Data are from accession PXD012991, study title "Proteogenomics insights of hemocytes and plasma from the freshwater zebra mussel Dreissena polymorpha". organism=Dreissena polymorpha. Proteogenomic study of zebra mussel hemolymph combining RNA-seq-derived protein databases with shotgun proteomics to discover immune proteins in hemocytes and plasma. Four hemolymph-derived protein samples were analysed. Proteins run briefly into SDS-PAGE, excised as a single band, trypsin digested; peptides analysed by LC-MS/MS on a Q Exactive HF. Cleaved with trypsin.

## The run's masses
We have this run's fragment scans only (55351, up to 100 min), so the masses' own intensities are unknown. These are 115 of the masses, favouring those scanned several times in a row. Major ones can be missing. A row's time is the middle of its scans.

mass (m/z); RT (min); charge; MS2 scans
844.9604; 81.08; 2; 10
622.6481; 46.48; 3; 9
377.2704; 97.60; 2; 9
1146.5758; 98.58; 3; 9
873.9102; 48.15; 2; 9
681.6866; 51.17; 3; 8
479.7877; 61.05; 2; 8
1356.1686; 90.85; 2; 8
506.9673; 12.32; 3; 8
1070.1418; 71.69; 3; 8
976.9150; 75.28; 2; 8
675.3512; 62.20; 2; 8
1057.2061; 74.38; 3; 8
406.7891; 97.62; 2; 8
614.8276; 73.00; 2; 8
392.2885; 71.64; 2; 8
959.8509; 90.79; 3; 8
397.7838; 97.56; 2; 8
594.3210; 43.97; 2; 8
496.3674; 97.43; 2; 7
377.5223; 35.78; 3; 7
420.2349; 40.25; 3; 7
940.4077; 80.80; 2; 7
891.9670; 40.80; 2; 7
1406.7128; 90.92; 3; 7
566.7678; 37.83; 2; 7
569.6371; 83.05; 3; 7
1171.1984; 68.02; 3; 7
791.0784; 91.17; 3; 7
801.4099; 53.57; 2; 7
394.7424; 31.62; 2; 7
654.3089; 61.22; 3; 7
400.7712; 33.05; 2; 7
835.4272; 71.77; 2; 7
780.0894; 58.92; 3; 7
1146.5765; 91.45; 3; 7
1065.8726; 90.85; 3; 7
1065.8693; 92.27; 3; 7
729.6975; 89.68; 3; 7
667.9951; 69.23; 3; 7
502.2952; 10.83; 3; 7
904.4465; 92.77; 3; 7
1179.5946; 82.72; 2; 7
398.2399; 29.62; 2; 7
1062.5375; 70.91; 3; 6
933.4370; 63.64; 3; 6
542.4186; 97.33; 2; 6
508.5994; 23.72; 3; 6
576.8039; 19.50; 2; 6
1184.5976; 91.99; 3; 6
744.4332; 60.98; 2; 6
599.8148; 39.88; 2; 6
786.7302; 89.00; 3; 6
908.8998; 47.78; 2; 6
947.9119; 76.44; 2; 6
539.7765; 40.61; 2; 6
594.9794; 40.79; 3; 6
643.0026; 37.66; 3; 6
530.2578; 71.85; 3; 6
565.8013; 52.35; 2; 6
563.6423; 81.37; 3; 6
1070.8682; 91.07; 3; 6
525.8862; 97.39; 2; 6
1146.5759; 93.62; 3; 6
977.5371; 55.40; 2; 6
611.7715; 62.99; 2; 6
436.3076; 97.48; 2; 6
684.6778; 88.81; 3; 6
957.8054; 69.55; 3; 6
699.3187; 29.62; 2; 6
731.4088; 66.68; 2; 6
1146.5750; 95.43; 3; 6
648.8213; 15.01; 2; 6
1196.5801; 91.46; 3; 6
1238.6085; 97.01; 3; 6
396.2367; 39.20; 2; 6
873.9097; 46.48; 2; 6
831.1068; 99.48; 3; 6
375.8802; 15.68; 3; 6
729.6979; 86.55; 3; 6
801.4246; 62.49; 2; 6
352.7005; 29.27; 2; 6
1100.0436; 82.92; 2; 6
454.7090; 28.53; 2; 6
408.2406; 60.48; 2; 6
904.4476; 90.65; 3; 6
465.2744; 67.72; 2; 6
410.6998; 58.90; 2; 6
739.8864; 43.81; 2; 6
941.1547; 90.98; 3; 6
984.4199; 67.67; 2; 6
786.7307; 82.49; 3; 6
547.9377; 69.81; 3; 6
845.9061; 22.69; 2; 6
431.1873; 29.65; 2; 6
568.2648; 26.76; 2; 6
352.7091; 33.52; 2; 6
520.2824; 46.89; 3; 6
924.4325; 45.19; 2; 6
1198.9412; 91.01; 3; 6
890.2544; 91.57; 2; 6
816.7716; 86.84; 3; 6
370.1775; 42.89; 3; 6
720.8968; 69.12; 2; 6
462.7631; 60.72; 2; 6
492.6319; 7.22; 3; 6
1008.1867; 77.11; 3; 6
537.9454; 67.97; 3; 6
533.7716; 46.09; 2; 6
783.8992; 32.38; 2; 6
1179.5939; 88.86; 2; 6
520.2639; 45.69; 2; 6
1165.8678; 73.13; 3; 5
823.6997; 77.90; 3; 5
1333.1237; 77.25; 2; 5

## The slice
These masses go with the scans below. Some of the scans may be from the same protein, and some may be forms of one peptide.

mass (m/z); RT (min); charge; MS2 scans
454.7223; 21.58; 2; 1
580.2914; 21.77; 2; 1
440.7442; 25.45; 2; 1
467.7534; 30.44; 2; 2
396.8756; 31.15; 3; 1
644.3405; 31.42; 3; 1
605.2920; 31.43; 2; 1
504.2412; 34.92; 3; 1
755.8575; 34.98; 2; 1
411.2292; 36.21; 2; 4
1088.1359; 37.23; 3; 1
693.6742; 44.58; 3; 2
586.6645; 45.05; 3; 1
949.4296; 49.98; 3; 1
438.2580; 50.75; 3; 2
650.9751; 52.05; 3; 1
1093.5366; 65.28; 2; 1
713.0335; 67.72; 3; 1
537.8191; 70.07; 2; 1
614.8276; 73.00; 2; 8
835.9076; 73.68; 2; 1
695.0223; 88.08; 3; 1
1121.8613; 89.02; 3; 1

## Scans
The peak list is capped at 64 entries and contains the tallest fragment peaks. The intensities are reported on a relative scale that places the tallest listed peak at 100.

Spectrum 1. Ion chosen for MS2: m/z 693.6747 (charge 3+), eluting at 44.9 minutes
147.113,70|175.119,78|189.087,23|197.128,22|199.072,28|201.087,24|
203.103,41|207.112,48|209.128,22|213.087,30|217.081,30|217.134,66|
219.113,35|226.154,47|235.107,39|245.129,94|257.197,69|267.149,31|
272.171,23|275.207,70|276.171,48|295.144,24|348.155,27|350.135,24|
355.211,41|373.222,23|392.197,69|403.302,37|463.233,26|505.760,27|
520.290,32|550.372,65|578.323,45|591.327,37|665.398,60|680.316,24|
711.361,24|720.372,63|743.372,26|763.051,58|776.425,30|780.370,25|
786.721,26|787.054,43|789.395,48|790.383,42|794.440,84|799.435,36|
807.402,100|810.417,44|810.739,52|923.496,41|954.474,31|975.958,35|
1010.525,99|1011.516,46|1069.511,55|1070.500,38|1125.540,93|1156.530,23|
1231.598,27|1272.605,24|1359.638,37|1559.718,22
Proposed sequence: KPFFAESFDSEEDFKKK - 0.99
From: Calnexin (DPMN_073449, A0A9D4HD71)
Ion assignments:
- 147.113: y1
- 275.207: y2
- 403.302: y3
- 550.372: y4
- 665.398: y5
- 794.440: y6
- 1010.525: y8
- 505.760: y8^2
- 1125.540: y9
- 1272.605: y10
- 1359.638: y11
- 680.316: y11^2
- 1559.718: y13
- 780.370: y13^2
- 975.958: y16^2
- 226.154: b2
- 373.222: b3
- 520.290: b4
- 591.327: b5
- 720.372: b6
- 807.402: b7
- 954.474: b8
- 1069.511: b9
- 1156.530: b10
- 257.197: y2-H2O
- 776.425: y6-H2O
- 209.128: b2-NH3
- 355.211: b3-H2O
- 789.395: b7-H2O
- 790.383: b7-NH3
- 189.087: int ES-CO
- 199.072: int ES-H2O
- 201.087: int AE
- 207.112: int SF-CO
- 217.081: int ES
- 217.134: int PF-CO
- 219.113: int FA
- 235.107: int SF
- 245.129: int PF
- 267.149: int FF-CO
- 276.171: int FK
- 295.144: int FF
- 348.155: int FAE
- 350.135: int SFD
- 392.197: int PFF
- 463.233: int PFFA

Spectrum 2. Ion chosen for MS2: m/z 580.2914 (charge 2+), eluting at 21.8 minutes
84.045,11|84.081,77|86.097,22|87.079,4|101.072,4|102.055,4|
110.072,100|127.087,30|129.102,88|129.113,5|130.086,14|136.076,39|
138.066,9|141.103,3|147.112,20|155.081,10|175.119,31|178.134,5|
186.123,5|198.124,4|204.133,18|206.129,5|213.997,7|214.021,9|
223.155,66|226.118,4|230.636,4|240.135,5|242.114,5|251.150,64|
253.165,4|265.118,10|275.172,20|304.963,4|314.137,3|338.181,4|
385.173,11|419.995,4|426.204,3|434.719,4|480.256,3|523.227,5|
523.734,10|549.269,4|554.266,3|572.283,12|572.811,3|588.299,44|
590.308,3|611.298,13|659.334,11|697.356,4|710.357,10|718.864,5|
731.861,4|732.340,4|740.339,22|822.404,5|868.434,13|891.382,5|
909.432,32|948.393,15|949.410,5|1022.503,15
Proposed sequence: HLSYAPSEAGK - 0.99
From: protein-tyrosine-phosphatase (DPMN_129970, A0A9D4JXX9)
Ion assignments:
- 147.112: y1
- 204.133: y2
- 275.172: y3
- 588.299: y6
- 659.334: y7
- 822.404: y8
- 909.432: y9
- 1022.503: y10
- 251.150: b2
- 338.181: b3
- 572.283: b5
- 129.102: y1-H2O
- 130.086: y1-NH3
- 186.123: y2-H2O
- 554.266: b5-H2O
- 223.155: a2
- 314.137: int PSE
- 385.173: int APSE
- 84.045: E-H2O immonium
- 84.081: K-NH3 immonium
- 86.097: L/I immonium
- 102.055: E immonium
- 110.072: H immonium
- 136.076: Y immonium
Apparently also in the isolation window: YEKEMAAYR (2+), giving y1 175.119, y4 480.256, y5 611.298, y6 740.339, y7 868.434

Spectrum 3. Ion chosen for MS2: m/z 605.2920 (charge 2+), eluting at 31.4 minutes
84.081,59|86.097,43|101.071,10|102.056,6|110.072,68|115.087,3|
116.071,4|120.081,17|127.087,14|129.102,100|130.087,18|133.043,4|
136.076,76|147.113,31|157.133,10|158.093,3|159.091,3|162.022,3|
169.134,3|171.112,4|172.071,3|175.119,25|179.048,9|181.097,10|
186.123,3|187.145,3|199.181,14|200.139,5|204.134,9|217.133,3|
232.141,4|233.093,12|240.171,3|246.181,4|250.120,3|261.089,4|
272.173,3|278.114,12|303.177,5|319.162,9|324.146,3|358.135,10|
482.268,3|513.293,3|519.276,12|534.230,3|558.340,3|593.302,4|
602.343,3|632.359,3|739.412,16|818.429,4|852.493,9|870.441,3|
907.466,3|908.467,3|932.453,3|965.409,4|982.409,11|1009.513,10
Proposed sequence: YNNGEITVDGK - 0.99
From: AP-3 complex subunit delta domain-containing protein (DPMN_085914, A0A9D4BKP6)
Ion assignments:
- 147.113: y1
- 204.134: y2
- 319.162: y3
- 519.276: y5
- 632.359: y6
- 818.429: y8
- 932.453: y9
- 278.114: b2
- 129.102: y1-H2O
- 130.087: y1-NH3
- 186.123: y2-H2O
- 261.089: b2-NH3
- 250.120: a2
- 84.081: K-NH3 immonium
- 86.097: L/I immonium
- 102.056: E immonium
- 136.076: Y immonium

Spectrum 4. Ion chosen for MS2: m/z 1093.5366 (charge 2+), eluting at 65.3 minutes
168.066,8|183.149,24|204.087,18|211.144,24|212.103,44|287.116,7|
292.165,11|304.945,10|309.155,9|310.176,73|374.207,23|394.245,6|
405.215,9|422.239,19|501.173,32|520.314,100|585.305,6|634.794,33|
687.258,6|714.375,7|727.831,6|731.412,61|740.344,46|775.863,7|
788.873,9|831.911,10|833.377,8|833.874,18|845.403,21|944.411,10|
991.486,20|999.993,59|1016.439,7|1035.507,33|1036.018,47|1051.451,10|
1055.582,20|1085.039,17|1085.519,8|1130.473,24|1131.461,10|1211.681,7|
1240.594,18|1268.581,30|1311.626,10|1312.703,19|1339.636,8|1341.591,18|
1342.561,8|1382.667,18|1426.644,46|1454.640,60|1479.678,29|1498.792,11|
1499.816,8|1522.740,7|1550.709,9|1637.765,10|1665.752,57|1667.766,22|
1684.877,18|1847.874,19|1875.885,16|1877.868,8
Proposed sequence: DAPGC[+57.0215]GEWTRPNIPNPLYK selected as M+1 - 0.99
From: Calnexin (DPMN_073449, A0A9D4HD71)
Ion assignments:
- 310.176: y2
- 520.314: y4
- 731.412: y6
- 1055.582: y9
- 1211.681: y10
- 1498.792: y12
- 1684.877: y14
- 999.993: y17^2
- 1035.507: y18^2
- 501.173: b5
- 1130.473: b10
- 1454.640: b13
- 727.831: b13^2
- 1665.752: b15
- 833.377: b15^2
- 1875.885: b17
- 292.165: y2-H2O
- 714.375: y6-NH3
- 991.486: y17-NH3^2
- 1426.644: a13
- 1847.874: a17
- 183.149: int IP-CO
- 211.144: int IP
- 212.103: int PN
- 309.155: int PNP
- 374.207: int PLY
- 422.239: int PNIP
- 585.305: int PNPLY
- 687.258: int PGC[+57.0215]GEW
- 833.874: b15^2 isotope
- 1036.018: y18^2 isotope

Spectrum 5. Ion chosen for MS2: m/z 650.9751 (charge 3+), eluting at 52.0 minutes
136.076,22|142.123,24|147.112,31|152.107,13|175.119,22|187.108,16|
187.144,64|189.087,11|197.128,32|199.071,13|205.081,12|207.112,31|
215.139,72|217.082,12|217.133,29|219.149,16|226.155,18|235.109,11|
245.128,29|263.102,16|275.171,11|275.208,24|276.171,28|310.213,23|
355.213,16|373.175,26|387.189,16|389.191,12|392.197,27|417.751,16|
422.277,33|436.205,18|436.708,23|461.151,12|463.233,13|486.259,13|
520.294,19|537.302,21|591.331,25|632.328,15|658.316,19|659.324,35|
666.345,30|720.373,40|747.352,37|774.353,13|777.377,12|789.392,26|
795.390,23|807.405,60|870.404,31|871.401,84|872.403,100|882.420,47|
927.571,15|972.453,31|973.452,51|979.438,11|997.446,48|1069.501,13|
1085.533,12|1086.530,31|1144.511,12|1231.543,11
Compared with scan 1, the neutral mass is about 128.10 Da lighter. The peaks in common include that scan's b2, b4, b5, b6, b7, b9, y1 and y2. Shifted by that mass: scan 1's y4 to 422.277 (y3 here), y5 to 537.302 (y4 here), y6 to 666.345 (y5 here), y8 to 882.420 (y7 here), y9 to 997.446 (y8 here).
Proposed sequence: KPFFAESFDSEEDFKK - 0.99
From: Calnexin (DPMN_073449, A0A9D4HD71)
Ion assignments:
- 147.112: y1
- 275.208: y2
- 422.277: y3
- 537.302: y4
- 666.345: y5
- 795.390: y6
- 882.420: y7
- 997.446: y8
- 1144.511: y9
- 1231.543: y10
- 226.155: b2
- 520.294: b4
- 591.331: b5
- 720.373: b6
- 807.405: b7
- 1069.501: b9
- 777.377: y6-H2O
- 389.191: y6-H2O^2
- 979.438: y8-H2O
- 355.213: b3-H2O
- 789.392: b7-H2O
- 392.197: int PFF
- 461.151: int DSEE
- 463.233: int PFFA

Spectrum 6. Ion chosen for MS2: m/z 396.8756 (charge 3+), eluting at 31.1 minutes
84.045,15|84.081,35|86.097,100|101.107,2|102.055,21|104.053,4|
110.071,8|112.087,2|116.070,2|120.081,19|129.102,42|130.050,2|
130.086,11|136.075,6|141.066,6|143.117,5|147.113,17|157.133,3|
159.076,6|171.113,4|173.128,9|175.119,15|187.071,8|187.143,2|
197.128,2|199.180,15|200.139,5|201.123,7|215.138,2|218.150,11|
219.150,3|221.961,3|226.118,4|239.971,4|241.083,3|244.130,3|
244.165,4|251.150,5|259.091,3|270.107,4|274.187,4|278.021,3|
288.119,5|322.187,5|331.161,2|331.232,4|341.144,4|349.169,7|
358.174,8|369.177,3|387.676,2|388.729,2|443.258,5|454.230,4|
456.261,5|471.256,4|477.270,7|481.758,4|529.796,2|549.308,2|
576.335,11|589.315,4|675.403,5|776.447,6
Proposed sequence: KDNIEEELAK - 0.99
From: Calnexin (DPMN_073449, A0A9D4HD71)
Ion assignments:
- 147.113: y1
- 218.150: y2
- 331.232: y3
- 589.315: y5
- 244.130: b2
- 358.174: b3
- 471.256: b4
- 129.102: y1-H2O
- 130.086: y1-NH3
- 200.139: y2-H2O
- 201.123: y2-NH3
- 443.258: y4-NH3
- 226.118: b2-H2O
- 341.144: b3-NH3
- 454.230: b4-NH3
- 101.107: a1
- 84.045: E-H2O immonium
- 84.081: K-NH3 immonium
- 86.097: L/I immonium
- 102.055: E immonium
Apparently also in the isolation window: LLGETVVKSDK (3+), giving y3 349.169, y4 477.270, y5 576.335, y6 675.403, y7 776.447

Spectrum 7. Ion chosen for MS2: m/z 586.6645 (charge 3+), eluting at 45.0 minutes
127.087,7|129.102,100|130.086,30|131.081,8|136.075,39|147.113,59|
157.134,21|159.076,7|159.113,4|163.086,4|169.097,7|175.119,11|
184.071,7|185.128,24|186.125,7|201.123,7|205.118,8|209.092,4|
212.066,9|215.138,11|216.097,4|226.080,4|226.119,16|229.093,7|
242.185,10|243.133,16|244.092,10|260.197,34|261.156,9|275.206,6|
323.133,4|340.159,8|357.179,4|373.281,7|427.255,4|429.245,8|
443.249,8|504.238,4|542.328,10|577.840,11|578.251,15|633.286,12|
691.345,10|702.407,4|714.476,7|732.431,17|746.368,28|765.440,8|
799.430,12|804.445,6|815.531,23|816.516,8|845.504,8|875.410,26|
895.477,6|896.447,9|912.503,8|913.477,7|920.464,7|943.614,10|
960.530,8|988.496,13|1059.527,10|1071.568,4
Proposed sequence: KNSVLQQDIENTLKK - 0.99
From: protein-tyrosine-phosphatase (DPMN_129970, A0A9D4JXX9)
Ion assignments:
- 147.113: y1
- 275.206: y2
- 732.431: y6
- 845.504: y7
- 960.530: y8
- 429.245: b4
- 542.328: b5
- 913.477: b8
- 129.102: y1-H2O
- 130.086: y1-NH3
- 1071.568: y9-NH3
- 226.119: b2-NH3
- 895.477: b8-H2O
- 896.447: b8-NH3
- 357.179: int QDI

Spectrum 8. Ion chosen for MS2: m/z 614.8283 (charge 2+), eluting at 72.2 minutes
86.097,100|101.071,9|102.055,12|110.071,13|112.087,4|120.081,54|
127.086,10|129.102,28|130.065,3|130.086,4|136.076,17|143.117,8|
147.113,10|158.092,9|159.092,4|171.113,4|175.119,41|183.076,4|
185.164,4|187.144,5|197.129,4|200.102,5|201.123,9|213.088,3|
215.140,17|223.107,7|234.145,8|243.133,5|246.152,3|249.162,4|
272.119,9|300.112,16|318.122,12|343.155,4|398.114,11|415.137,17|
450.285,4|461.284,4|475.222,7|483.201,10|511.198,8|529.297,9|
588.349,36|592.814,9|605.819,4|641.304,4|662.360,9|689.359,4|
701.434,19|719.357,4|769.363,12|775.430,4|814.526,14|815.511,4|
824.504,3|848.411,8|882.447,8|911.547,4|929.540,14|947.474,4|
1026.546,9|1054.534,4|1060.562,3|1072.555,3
Proposed sequence: C[+39.9949]RDIIGALTAR - 0.75
From: Uncharacterized protein (DPMN_028424, A0A9D4LUP7), if the peptide is right
Ion assignments:
- 175.119: y1
- 246.152: y2
- 588.349: y6
- 701.434: y7
- 814.526: y8
- 929.540: y9
- 300.112: b2
- 415.137: b3
- 641.304: b5
- 769.363: b7
- 882.447: b8
- 1054.534: b10
- 158.092: y1-NH3
- 911.547: y9-H2O
- 398.114: b3-NH3
- 511.198: b4-NH3
- 272.119: a2
- 605.819: p-H2O^2
- 143.117: int IG-CO
- 171.113: int IG
- 187.144: int LT-CO
- 197.129: int LT-H2O
- 215.140: int LT
- 86.097: L/I immonium
- 112.087: R-NH3 immonium

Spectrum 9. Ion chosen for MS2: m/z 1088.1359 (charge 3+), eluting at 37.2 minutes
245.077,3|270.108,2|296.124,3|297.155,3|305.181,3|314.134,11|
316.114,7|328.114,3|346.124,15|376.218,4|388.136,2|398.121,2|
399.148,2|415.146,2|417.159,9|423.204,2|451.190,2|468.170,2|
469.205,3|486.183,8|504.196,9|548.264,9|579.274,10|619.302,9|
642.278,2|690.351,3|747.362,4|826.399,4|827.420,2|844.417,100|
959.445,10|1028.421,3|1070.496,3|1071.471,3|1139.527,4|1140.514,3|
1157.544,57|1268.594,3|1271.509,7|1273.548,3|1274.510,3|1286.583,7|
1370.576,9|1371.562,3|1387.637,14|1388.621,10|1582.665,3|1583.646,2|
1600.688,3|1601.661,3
Proposed sequence: TDEASPDDDAKEEQENVTEPTDPGAAGDATGK selected as M+2 - 0.80 or TDEASPDDDAKEEQEN[+0.9840]VTEPTDPGAAGDATGK selected as M+1 - 0.05
The 1 Da shift has two readings: isotope or deamidation.
From: Calnexin (DPMN_073449, A0A9D4HD71)
Ion assignments for the leading candidate:
- 305.181: y3
- 376.218: y4
- 548.264: y6
- 619.302: y7
- 690.351: y8
- 747.362: y9
- 844.417: y10
- 959.445: y11
- 1157.544: y13
- 579.274: y13^2
- 1286.583: y14
- 1387.637: y15
- 346.124: b3
- 417.159: b4
- 504.196: b5
- 1274.510: b12
- 826.399: y10-H2O
- 1139.527: y13-H2O
- 1140.514: y13-NH3
- 1268.594: y14-H2O
- 1370.576: y27-NH3^2
- 328.114: b3-H2O
- 399.148: b4-H2O
- 486.183: b5-H2O
- 245.077: int DE
- 270.108: int DPG
- 296.124: int PTD-H2O
- 297.155: int PGAA
- 314.134: int PTD
- 316.114: int DEA
- 415.146: int SPDD
- 469.205: int PGAAGD

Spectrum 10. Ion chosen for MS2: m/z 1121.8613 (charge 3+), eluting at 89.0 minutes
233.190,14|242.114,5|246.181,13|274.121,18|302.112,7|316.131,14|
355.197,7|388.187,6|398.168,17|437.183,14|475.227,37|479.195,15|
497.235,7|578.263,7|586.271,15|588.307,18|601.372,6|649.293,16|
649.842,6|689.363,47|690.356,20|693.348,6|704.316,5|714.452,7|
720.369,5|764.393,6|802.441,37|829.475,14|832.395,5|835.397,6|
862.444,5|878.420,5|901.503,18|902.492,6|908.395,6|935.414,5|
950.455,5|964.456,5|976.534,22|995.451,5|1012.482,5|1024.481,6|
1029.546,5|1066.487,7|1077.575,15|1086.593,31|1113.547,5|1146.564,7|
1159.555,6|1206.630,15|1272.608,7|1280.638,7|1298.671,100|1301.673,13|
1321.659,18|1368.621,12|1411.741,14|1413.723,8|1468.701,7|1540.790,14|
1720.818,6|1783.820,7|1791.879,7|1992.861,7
Proposed sequence: TGTIC[+57.0215]AIDYAWDVLGSGNM[+15.9949]DETFDLNQIVK selected as M+1 - 0.90
From: protein-tyrosine-phosphatase (DPMN_129970, A0A9D4JXX9)
Ion assignments:
- 246.181: y2
- 601.372: y5
- 714.452: y6
- 829.475: y7
- 976.534: y8
- 1077.575: y9
- 1206.630: y10
- 1321.659: y11
- 1468.701: y12
- 1783.820: y16
- 832.395: b8
- 995.451: b9
- 1066.487: b10
- 242.114: b3-H2O
- 355.197: b4-H2O
- 586.271: b6-H2O

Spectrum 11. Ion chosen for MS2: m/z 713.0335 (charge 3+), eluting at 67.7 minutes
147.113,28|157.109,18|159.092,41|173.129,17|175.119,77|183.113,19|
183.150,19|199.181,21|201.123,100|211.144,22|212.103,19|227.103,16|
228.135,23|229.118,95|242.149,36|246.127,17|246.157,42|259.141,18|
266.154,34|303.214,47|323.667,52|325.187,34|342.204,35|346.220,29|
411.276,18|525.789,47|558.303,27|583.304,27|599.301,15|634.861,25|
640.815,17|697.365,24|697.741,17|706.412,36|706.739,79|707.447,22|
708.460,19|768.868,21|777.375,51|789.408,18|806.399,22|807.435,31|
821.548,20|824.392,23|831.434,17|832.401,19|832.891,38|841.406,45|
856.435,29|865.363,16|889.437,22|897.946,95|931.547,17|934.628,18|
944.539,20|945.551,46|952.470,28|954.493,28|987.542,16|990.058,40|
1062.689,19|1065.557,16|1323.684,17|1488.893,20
Proposed sequence: DLILQC[+57.0215]LDDKDESIRFR selected as M+1 - 0.99
From: AP-3 complex subunit delta domain-containing protein (DPMN_085914, A0A9D4BKP6)
Ion assignments:
- 175.119: y1
- 525.789: y8^2
- 583.304: y9^2
- 640.815: y10^2
- 697.365: y11^2
- 777.375: y12^2
- 841.406: y13^2
- 897.946: y14^2
- 954.493: y15^2
- 229.118: b2
- 342.204: b3
- 157.109: y1-H2O
- 768.868: y12-NH3^2
- 832.401: y13-H2O^2
- 832.891: y13-NH3^2
- 889.437: y14-NH3^2
- 599.301: b10-NH3^2
- 201.123: a2

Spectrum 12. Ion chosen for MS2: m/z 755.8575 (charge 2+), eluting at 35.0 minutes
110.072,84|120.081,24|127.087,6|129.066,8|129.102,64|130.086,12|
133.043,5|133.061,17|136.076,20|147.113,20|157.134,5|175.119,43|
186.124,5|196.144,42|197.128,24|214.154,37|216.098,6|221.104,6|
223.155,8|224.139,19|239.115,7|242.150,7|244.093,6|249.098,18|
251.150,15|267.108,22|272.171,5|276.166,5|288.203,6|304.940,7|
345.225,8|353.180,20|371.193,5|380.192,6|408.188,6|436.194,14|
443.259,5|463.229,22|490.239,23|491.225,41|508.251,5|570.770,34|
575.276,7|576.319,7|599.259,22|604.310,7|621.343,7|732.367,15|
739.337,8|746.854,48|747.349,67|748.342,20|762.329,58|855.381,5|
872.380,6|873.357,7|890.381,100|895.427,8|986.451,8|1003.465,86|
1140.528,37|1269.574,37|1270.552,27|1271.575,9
Proposed sequence: QIEHLQYYC[+57.0215]TR - 0.99
From: Uncharacterized protein (DPMN_129771, A0A9D4H3B7)
Ion assignments:
- 175.119: y1
- 276.166: y2
- 436.194: y3
- 599.259: y4
- 762.329: y5
- 890.381: y6
- 1003.465: y7
- 1140.528: y8
- 570.770: y8^2
- 1269.574: y9
- 242.150: b2
- 371.193: b3
- 508.251: b4
- 621.343: b5
- 872.380: y6-H2O
- 873.357: y6-NH3
- 986.451: y7-NH3
- 224.139: b2-H2O
- 353.180: b3-H2O
- 490.239: b4-H2O
- 491.225: b4-NH3
- 604.310: b5-NH3
- 732.367: b6-NH3
- 895.427: b7-NH3
- 214.154: a2
- 746.854: p-H2O^2
- 747.349: p-NH3^2
- 223.155: int HL-CO
- 239.115: int EH-CO
- 249.098: int EH-H2O
- 251.150: int HL
- 267.108: int EH
- 380.192: int IEH
- 110.072: H immonium
- 133.043: C(cam) immonium
- 136.076: Y immonium

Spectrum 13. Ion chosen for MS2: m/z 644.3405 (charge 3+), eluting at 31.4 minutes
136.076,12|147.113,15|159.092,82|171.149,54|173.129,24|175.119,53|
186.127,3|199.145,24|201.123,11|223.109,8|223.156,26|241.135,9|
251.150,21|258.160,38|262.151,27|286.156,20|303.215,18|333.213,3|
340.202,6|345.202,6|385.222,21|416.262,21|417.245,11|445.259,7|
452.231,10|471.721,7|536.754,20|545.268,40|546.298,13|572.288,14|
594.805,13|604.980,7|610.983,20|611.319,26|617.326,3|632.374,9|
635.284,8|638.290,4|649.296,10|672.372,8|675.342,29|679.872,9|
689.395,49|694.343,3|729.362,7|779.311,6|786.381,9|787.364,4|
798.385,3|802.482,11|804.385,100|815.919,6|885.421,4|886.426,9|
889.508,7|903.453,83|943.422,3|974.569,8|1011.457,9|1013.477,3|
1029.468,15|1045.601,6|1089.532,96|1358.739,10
Proposed sequence: HLSYAPSEAGKQNLTSVK selected as M+1 - 0.70
From: protein-tyrosine-phosphatase (DPMN_129970, A0A9D4JXX9), if the peptide is right
Ion assignments:
- 147.113: y1
- 333.213: y3
- 974.569: y9
- 1045.601: y10
- 1358.739: y13
- 679.872: y13^2
- 251.150: b2
- 572.288: b5
- 885.421: b8
- 1013.477: b10
- 223.156: a2
- 136.076: Y immonium
- 886.426: b8 isotope

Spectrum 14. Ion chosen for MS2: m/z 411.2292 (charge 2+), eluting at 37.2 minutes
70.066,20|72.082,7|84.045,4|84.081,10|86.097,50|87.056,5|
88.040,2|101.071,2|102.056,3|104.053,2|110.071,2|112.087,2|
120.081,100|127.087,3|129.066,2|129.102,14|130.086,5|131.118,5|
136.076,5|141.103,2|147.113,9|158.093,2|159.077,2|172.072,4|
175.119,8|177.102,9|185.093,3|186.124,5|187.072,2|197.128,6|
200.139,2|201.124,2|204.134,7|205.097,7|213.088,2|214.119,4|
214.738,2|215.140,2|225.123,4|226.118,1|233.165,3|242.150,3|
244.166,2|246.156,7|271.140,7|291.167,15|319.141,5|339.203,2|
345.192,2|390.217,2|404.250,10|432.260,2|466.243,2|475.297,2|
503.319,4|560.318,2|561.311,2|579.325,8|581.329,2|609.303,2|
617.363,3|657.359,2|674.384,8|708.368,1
Proposed sequence: FGNVLSGK - 0.99
From: protein-tyrosine-phosphatase (DPMN_129970, A0A9D4JXX9)
Ion assignments:
- 147.113: y1
- 204.134: y2
- 291.167: y3
- 404.250: y4
- 503.319: y5
- 617.363: y6
- 674.384: y7
- 205.097: b2
- 319.141: b3
- 129.102: y1-H2O
- 130.086: y1-NH3
- 186.124: y2-H2O
- 657.359: y7-NH3
- 177.102: a2
- 172.072: int GN
- 201.124: int LS
- 214.119: int NV
- 271.140: int GNV
- 72.082: V immonium
- 84.081: K-NH3 immonium
- 86.097: L/I immonium
- 87.056: N immonium
- 120.081: F immonium

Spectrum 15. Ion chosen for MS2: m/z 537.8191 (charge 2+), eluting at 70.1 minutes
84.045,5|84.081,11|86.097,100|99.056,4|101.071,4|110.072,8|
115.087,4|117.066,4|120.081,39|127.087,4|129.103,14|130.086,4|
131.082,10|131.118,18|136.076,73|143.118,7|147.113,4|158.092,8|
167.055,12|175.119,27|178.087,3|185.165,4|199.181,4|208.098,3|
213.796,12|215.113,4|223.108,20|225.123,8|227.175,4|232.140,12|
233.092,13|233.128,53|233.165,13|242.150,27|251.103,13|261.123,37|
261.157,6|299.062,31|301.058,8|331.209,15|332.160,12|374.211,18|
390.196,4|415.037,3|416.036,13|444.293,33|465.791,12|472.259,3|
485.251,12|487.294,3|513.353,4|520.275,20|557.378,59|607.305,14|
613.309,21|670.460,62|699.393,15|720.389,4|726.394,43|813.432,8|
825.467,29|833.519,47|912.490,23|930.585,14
Proposed sequence: GSPYLLLVGR - 0.99
From: Major facilitator superfamily (MFS) profile domain-containing protein (DPMN_078907, A0A9D3YTF6)
Ion assignments:
- 175.119: y1
- 232.140: y2
- 331.209: y3
- 444.293: y4
- 557.378: y5
- 670.460: y6
- 833.519: y7
- 930.585: y8
- 465.791: y8^2
- 158.092: y1-NH3
- 215.113: y2-NH3
- 117.066: a2
- 199.181: int LL-CO
- 227.175: int LL
- 233.128: int PY-CO
- 261.123: int PY
- 487.294: int PYLL
- 86.097: L/I immonium
- 136.076: Y immonium

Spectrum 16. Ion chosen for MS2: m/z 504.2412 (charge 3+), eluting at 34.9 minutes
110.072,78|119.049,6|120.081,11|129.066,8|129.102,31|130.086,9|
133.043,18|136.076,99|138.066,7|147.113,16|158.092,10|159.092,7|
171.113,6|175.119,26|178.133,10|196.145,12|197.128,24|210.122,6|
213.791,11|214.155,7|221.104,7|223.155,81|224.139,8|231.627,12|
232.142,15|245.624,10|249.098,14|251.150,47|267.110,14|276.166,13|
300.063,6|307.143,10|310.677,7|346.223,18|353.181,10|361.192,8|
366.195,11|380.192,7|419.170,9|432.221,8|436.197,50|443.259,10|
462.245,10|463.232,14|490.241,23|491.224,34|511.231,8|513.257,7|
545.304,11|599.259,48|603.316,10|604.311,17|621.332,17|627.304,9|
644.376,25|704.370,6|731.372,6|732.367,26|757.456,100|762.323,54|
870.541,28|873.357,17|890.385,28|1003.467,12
Same neutral mass as scan 12, in a different charge state and at about the same time. The peaks in common include that scan's b5, y1, y2, y3, y4, y5, y6 and y7.
Proposed sequence: QIEHLQYYC[+57.0215]TR - 0.99
From: Uncharacterized protein (DPMN_129771, A0A9D4H3B7)
Ion assignments:
- 175.119: y1
- 276.166: y2
- 436.197: y3
- 599.259: y4
- 762.323: y5
- 890.385: y6
- 1003.467: y7
- 621.332: b5
- 158.092: y1-NH3
- 419.170: y3-NH3
- 873.357: y6-NH3
- 224.139: b2-H2O
- 353.181: b3-H2O
- 490.241: b4-H2O
- 491.224: b4-NH3
- 245.624: b4-H2O^2
- 604.311: b5-NH3
- 732.367: b6-NH3
- 366.195: b6-H2O^2
- 214.155: a2
- 223.155: int HL-CO
- 249.098: int EH-H2O
- 251.150: int HL
- 267.110: int EH
- 380.192: int IEH
- 110.072: H immonium
- 133.043: C(cam) immonium
- 136.076: Y immonium

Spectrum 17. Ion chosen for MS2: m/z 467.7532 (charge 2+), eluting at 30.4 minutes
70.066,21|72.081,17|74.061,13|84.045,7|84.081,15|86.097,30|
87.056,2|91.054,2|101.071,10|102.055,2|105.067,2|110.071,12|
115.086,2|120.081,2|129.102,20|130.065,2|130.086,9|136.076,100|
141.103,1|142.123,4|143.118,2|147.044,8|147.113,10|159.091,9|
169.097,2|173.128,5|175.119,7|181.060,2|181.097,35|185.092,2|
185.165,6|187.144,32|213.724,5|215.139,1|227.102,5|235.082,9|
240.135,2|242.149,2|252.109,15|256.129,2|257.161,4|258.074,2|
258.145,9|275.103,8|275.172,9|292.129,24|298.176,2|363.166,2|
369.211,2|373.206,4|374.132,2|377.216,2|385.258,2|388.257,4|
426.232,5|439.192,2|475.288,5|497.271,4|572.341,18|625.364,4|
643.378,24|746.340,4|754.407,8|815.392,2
Proposed sequence: YQAPSLQK - 0.99
From: Calnexin (DPMN_073449, A0A9D4HD71)
Ion assignments:
- 147.113: y1
- 275.172: y2
- 388.257: y3
- 475.288: y4
- 572.341: y5
- 643.378: y6
- 292.129: b2
- 363.166: b3
- 129.102: y1-H2O
- 130.086: y1-NH3
- 257.161: y2-H2O
- 258.145: y2-NH3
- 625.364: y6-H2O
- 754.407: y7-NH3
- 377.216: y7-H2O^2
- 275.103: b2-NH3
- 141.103: int AP-CO
- 169.097: int AP
- 185.092: int PS
- 242.149: int LQ
- 256.129: int APS
- 298.176: int PSL
- 369.211: int APSL
- 426.232: int PSLQ
- 70.066: P immonium
- 84.045: Q-NH3 immonium
- 84.081: K-NH3 immonium
- 86.097: L/I immonium
- 101.071: Q immonium
- 136.076: Y immonium

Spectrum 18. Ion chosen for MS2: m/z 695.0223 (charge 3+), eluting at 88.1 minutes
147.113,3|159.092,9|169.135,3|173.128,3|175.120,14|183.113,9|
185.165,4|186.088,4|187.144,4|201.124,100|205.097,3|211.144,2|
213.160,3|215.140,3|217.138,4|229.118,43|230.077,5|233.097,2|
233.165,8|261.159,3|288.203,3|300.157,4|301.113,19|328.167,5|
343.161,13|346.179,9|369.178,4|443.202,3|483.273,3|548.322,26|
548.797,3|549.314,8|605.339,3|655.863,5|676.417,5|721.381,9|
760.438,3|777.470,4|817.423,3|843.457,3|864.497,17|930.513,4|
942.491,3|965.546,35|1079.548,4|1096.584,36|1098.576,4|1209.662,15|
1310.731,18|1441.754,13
Proposed sequence: DLANDIMTLMTSTKPYLR - 0.99
From: AP-3 complex subunit delta domain-containing protein (DPMN_085914, A0A9D4BKP6)
Ion assignments:
- 175.120: y1
- 288.203: y2
- 548.322: y4
- 676.417: y5
- 777.470: y6
- 864.497: y7
- 965.546: y8
- 483.273: y8^2
- 1096.584: y9
- 548.797: y9^2
- 1209.662: y10
- 605.339: y10^2
- 1310.731: y11
- 655.863: y11^2
- 1441.754: y12
- 721.381: y12^2
- 229.118: b2
- 300.157: b3
- 760.438: y6-NH3
- 1079.548: y9-NH3
- 201.124: a2
- 186.088: int AN
- 187.144: int TL-CO
- 215.140: int TL
- 230.077: int ND
- 233.097: int MT
- 301.113: int AND
- 328.167: int IMT-H2O
- 343.161: int NDI
- 346.179: int IMT

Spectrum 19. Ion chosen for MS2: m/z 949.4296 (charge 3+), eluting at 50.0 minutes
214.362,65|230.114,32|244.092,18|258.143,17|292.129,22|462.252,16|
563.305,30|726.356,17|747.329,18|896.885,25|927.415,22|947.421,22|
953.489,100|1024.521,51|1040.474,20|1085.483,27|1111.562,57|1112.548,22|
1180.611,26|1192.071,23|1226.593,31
Proposed sequence: TQAGKDYSYAYQDQDSAGGLYTSVEK selected as M+1 - 0.70 or TQAGKDYSYAYQ[+0.9840]DQDSAGGLYTSVEK - 0.10 or TQAGKDYSYAYQDQ[+0.9840]DSAGGLYTSVEK - 0.05
The 1 Da shift has two readings: isotope or deamidation.
From: protein-tyrosine-phosphatase (DPMN_129970, A0A9D4JXX9)
Ion assignments for the leading candidate:
- 462.252: y4
- 563.305: y5
- 726.356: y6
- 953.489: y9
- 1024.521: y10
- 1111.562: y11
- 1226.593: y12
- 230.114: b2
- 1085.483: b10
- 258.143: y2-H2O
- 747.329: b7-NH3
- 244.092: int QD
- 292.129: int YQ

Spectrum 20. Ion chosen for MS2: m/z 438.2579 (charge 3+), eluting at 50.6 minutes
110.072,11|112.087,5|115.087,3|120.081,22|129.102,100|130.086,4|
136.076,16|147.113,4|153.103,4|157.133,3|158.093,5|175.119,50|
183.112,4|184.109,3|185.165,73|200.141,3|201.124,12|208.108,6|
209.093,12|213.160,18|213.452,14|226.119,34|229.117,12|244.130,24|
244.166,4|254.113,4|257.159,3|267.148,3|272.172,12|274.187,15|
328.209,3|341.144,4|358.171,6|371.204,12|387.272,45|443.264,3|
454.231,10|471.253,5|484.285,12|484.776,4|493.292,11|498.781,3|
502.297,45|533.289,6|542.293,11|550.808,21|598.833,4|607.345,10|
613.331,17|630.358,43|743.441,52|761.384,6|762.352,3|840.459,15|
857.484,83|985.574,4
Proposed sequence: VLDKNLQDLVR - 0.99
From: AP-3 complex subunit delta domain-containing protein (DPMN_085914, A0A9D4BKP6)
Ion assignments:
- 175.119: y1
- 274.187: y2
- 387.272: y3
- 502.297: y4
- 630.358: y5
- 743.441: y6
- 857.484: y7
- 985.574: y8
- 493.292: y8^2
- 550.808: y9^2
- 607.345: y10^2
- 213.160: b2
- 158.093: y1-NH3
- 257.159: y2-NH3
- 484.285: y4-H2O
- 613.331: y5-NH3
- 840.459: y7-NH3
- 484.776: y8-NH3^2
- 542.293: y9-NH3^2
- 598.833: y10-NH3^2
- 185.165: a2
- 201.124: int LD-CO
- 229.117: int LD
- 244.130: int DK
- 358.171: int DKN
- 471.253: int LDKN
- 112.087: R-NH3 immonium

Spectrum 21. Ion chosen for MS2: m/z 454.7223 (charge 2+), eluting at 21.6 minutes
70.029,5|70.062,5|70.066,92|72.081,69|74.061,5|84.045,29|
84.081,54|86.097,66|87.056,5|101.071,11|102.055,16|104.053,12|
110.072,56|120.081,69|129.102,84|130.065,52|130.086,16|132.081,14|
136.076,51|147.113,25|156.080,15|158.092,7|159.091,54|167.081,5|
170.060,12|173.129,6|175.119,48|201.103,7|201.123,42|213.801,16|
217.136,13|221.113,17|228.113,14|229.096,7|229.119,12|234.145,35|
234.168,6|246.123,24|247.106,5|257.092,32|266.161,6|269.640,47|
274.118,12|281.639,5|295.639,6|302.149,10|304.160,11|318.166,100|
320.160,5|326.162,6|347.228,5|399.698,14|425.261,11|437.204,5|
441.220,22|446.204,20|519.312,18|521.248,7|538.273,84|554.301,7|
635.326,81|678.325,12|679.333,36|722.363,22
Proposed sequence: WSPPHER - 0.99
From: Major facilitator superfamily (MFS) profile domain-containing protein (DPMN_078907, A0A9D3YTF6)
Ion assignments:
- 175.119: y1
- 304.160: y2
- 441.220: y3
- 538.273: y4
- 269.640: y4^2
- 635.326: y5
- 318.166: y5^2
- 722.363: y6
- 274.118: b2
- 158.092: y1-NH3
- 521.248: y4-NH3
- 246.123: a2
- 446.204: p-NH3^2
- 70.066: P immonium
- 84.045: E-H2O immonium
- 102.055: E immonium
- 110.072: H immonium
- 159.091: W immonium

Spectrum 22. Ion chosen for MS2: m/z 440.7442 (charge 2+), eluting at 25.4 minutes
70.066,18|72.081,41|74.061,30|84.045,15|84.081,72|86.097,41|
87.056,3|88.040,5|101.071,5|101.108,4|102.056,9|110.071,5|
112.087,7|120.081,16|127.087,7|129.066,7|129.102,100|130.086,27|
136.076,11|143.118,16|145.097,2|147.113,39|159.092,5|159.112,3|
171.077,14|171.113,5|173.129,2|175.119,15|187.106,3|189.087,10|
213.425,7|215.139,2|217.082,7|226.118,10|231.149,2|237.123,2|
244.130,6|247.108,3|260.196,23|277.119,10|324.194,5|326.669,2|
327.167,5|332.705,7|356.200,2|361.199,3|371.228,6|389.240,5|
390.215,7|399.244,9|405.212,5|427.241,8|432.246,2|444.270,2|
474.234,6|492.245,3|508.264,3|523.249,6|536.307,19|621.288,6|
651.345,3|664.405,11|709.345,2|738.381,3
Proposed sequence: TDKFELK - 0.99
From: Calnexin (DPMN_073449, A0A9D4HD71)
Ion assignments:
- 147.113: y1
- 260.196: y2
- 389.240: y3
- 536.307: y4
- 664.405: y5
- 332.705: y5^2
- 390.215: y6^2
- 217.082: b2
- 492.245: b4
- 621.288: b5
- 129.102: y1-H2O
- 130.086: y1-NH3
- 371.228: y3-H2O
- 324.194: y5-NH3^2
- 327.167: b3-H2O
- 474.234: b4-H2O
- 74.061: a1
- 189.087: a2
- 405.212: int KFE
- 84.045: E-H2O immonium
- 84.081: K-NH3 immonium
- 86.097: L/I immonium
- 88.040: D immonium
- 101.108: K immonium
- 102.056: E immonium
- 120.081: F immonium

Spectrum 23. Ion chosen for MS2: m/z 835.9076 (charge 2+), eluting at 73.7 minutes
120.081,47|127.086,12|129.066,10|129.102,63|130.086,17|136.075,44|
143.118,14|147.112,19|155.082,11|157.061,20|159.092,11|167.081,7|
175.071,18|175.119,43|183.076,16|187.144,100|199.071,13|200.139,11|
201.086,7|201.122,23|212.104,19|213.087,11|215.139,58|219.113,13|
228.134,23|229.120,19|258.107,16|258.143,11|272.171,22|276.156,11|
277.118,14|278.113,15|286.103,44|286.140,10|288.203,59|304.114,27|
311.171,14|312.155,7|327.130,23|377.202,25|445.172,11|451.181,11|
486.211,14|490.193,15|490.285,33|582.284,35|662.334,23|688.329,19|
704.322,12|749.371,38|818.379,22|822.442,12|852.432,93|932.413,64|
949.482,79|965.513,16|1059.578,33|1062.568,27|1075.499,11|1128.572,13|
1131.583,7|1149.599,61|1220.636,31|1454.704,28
Proposed sequence: SSEFASLLSSGDLTEK - 0.99
From: AP-3 complex subunit delta domain-containing protein (DPMN_085914, A0A9D4BKP6)
Ion assignments:
- 147.112: y1
- 276.156: y2
- 377.202: y3
- 490.285: y4
- 662.334: y6
- 749.371: y7
- 949.482: y9
- 1062.568: y10
- 1149.599: y11
- 1220.636: y12
- 175.071: b2
- 304.114: b3
- 451.181: b4
- 129.102: y1-H2O
- 130.086: y1-NH3
- 258.143: y2-H2O
- 1131.583: y11-H2O
- 157.061: b2-H2O
- 286.103: b3-H2O
- 704.322: b7-H2O
- 286.140: int GDL
- 120.081: F immonium

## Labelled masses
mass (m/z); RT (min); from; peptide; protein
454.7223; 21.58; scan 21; WSPPHER; Major facilitator superfamily (MFS) profile domain-containing protein (A0A9D3YTF6)
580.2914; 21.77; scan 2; HLSYAPSEAGK; protein-tyrosine-phosphatase (A0A9D4JXX9)
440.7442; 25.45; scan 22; TDKFELK; Calnexin (A0A9D4HD71)
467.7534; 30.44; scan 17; YQAPSLQK; Calnexin (A0A9D4HD71)
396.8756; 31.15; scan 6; KDNIEEELAK; Calnexin (A0A9D4HD71)
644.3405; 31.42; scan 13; HLSYAPSEAGKQNLTSVK selected as M+1 (uncertain); protein-tyrosine-phosphatase (A0A9D4JXX9), if the peptide is right
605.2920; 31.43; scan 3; YNNGEITVDGK; AP-3 complex subunit delta domain-containing protein (A0A9D4BKP6)
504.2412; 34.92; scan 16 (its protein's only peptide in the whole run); QIEHLQYYC[+57.0215]TR; Uncharacterized protein (A0A9D4H3B7) (rests on one peptide)
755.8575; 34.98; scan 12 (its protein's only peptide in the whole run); QIEHLQYYC[+57.0215]TR; Uncharacterized protein (A0A9D4H3B7) (rests on one peptide)
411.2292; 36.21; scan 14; FGNVLSGK; protein-tyrosine-phosphatase (A0A9D4JXX9)
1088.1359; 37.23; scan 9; TDEASPDDDAKEEQENVTEPTDPGAAGDATGK selected as M+2 (uncertain); Calnexin (A0A9D4HD71)
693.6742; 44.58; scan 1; KPFFAESFDSEEDFKKK; Calnexin (A0A9D4HD71)
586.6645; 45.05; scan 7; KNSVLQQDIENTLKK; protein-tyrosine-phosphatase (A0A9D4JXX9)
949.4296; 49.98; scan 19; TQAGKDYSYAYQDQDSAGGLYTSVEK selected as M+1 (uncertain); protein-tyrosine-phosphatase (A0A9D4JXX9)
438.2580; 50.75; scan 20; VLDKNLQDLVR; AP-3 complex subunit delta domain-containing protein (A0A9D4BKP6)
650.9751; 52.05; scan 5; KPFFAESFDSEEDFKK; Calnexin (A0A9D4HD71)
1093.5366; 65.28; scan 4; DAPGC[+57.0215]GEWTRPNIPNPLYK selected as M+1; Calnexin (A0A9D4HD71)
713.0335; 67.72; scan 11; DLILQC[+57.0215]LDDKDESIRFR selected as M+1; AP-3 complex subunit delta domain-containing protein (A0A9D4BKP6)
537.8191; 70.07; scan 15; GSPYLLLVGR; Major facilitator superfamily (MFS) profile domain-containing protein (A0A9D3YTF6)
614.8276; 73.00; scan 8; C[+39.9949]RDIIGALTAR (uncertain); Uncharacterized protein (A0A9D4LUP7), if the peptide is right
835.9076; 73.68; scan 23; SSEFASLLSSGDLTEK; AP-3 complex subunit delta domain-containing protein (A0A9D4BKP6)
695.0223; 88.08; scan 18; DLANDIMTLMTSTKPYLR; AP-3 complex subunit delta domain-containing protein (A0A9D4BKP6)
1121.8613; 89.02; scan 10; TGTIC[+57.0215]AIDYAWDVLGSGNM[+15.9949]DETFDLNQIVK selected as M+1; protein-tyrosine-phosphatase (A0A9D4JXX9)

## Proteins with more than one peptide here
- Scans 1, 4, 5, 6, 9, 17 and 22: 7 peptides of Calnexin (DPMN_073449, A0A9D4HD71). These scans cover residues 52-76, 84-93, 165-171, 356-374 and 516-547 of its 604 residues.
- Scans 2, 7, 10, 14 and 19: 5 peptides of protein-tyrosine-phosphatase (DPMN_129970, A0A9D4JXX9). These scans cover residues 123-152, 220-234, 351-361, 567-592 and 656-663 of its 705 residues. Scan 13 may belong here too.
- Scans 3, 11, 18, 20 and 23: 5 peptides of AP-3 complex subunit delta domain-containing protein (DPMN_085914, A0A9D4BKP6). These scans cover residues 13-23, 157-174, 354-370, 1182-1197 and 1250-1260 of its 1283 residues.
- Scans 15 and 21: 2 peptides of Major facilitator superfamily (MFS) profile domain-containing protein (DPMN_078907, A0A9D3YTF6). These scans cover residues 253-262 and 283-289 of its 622 residues.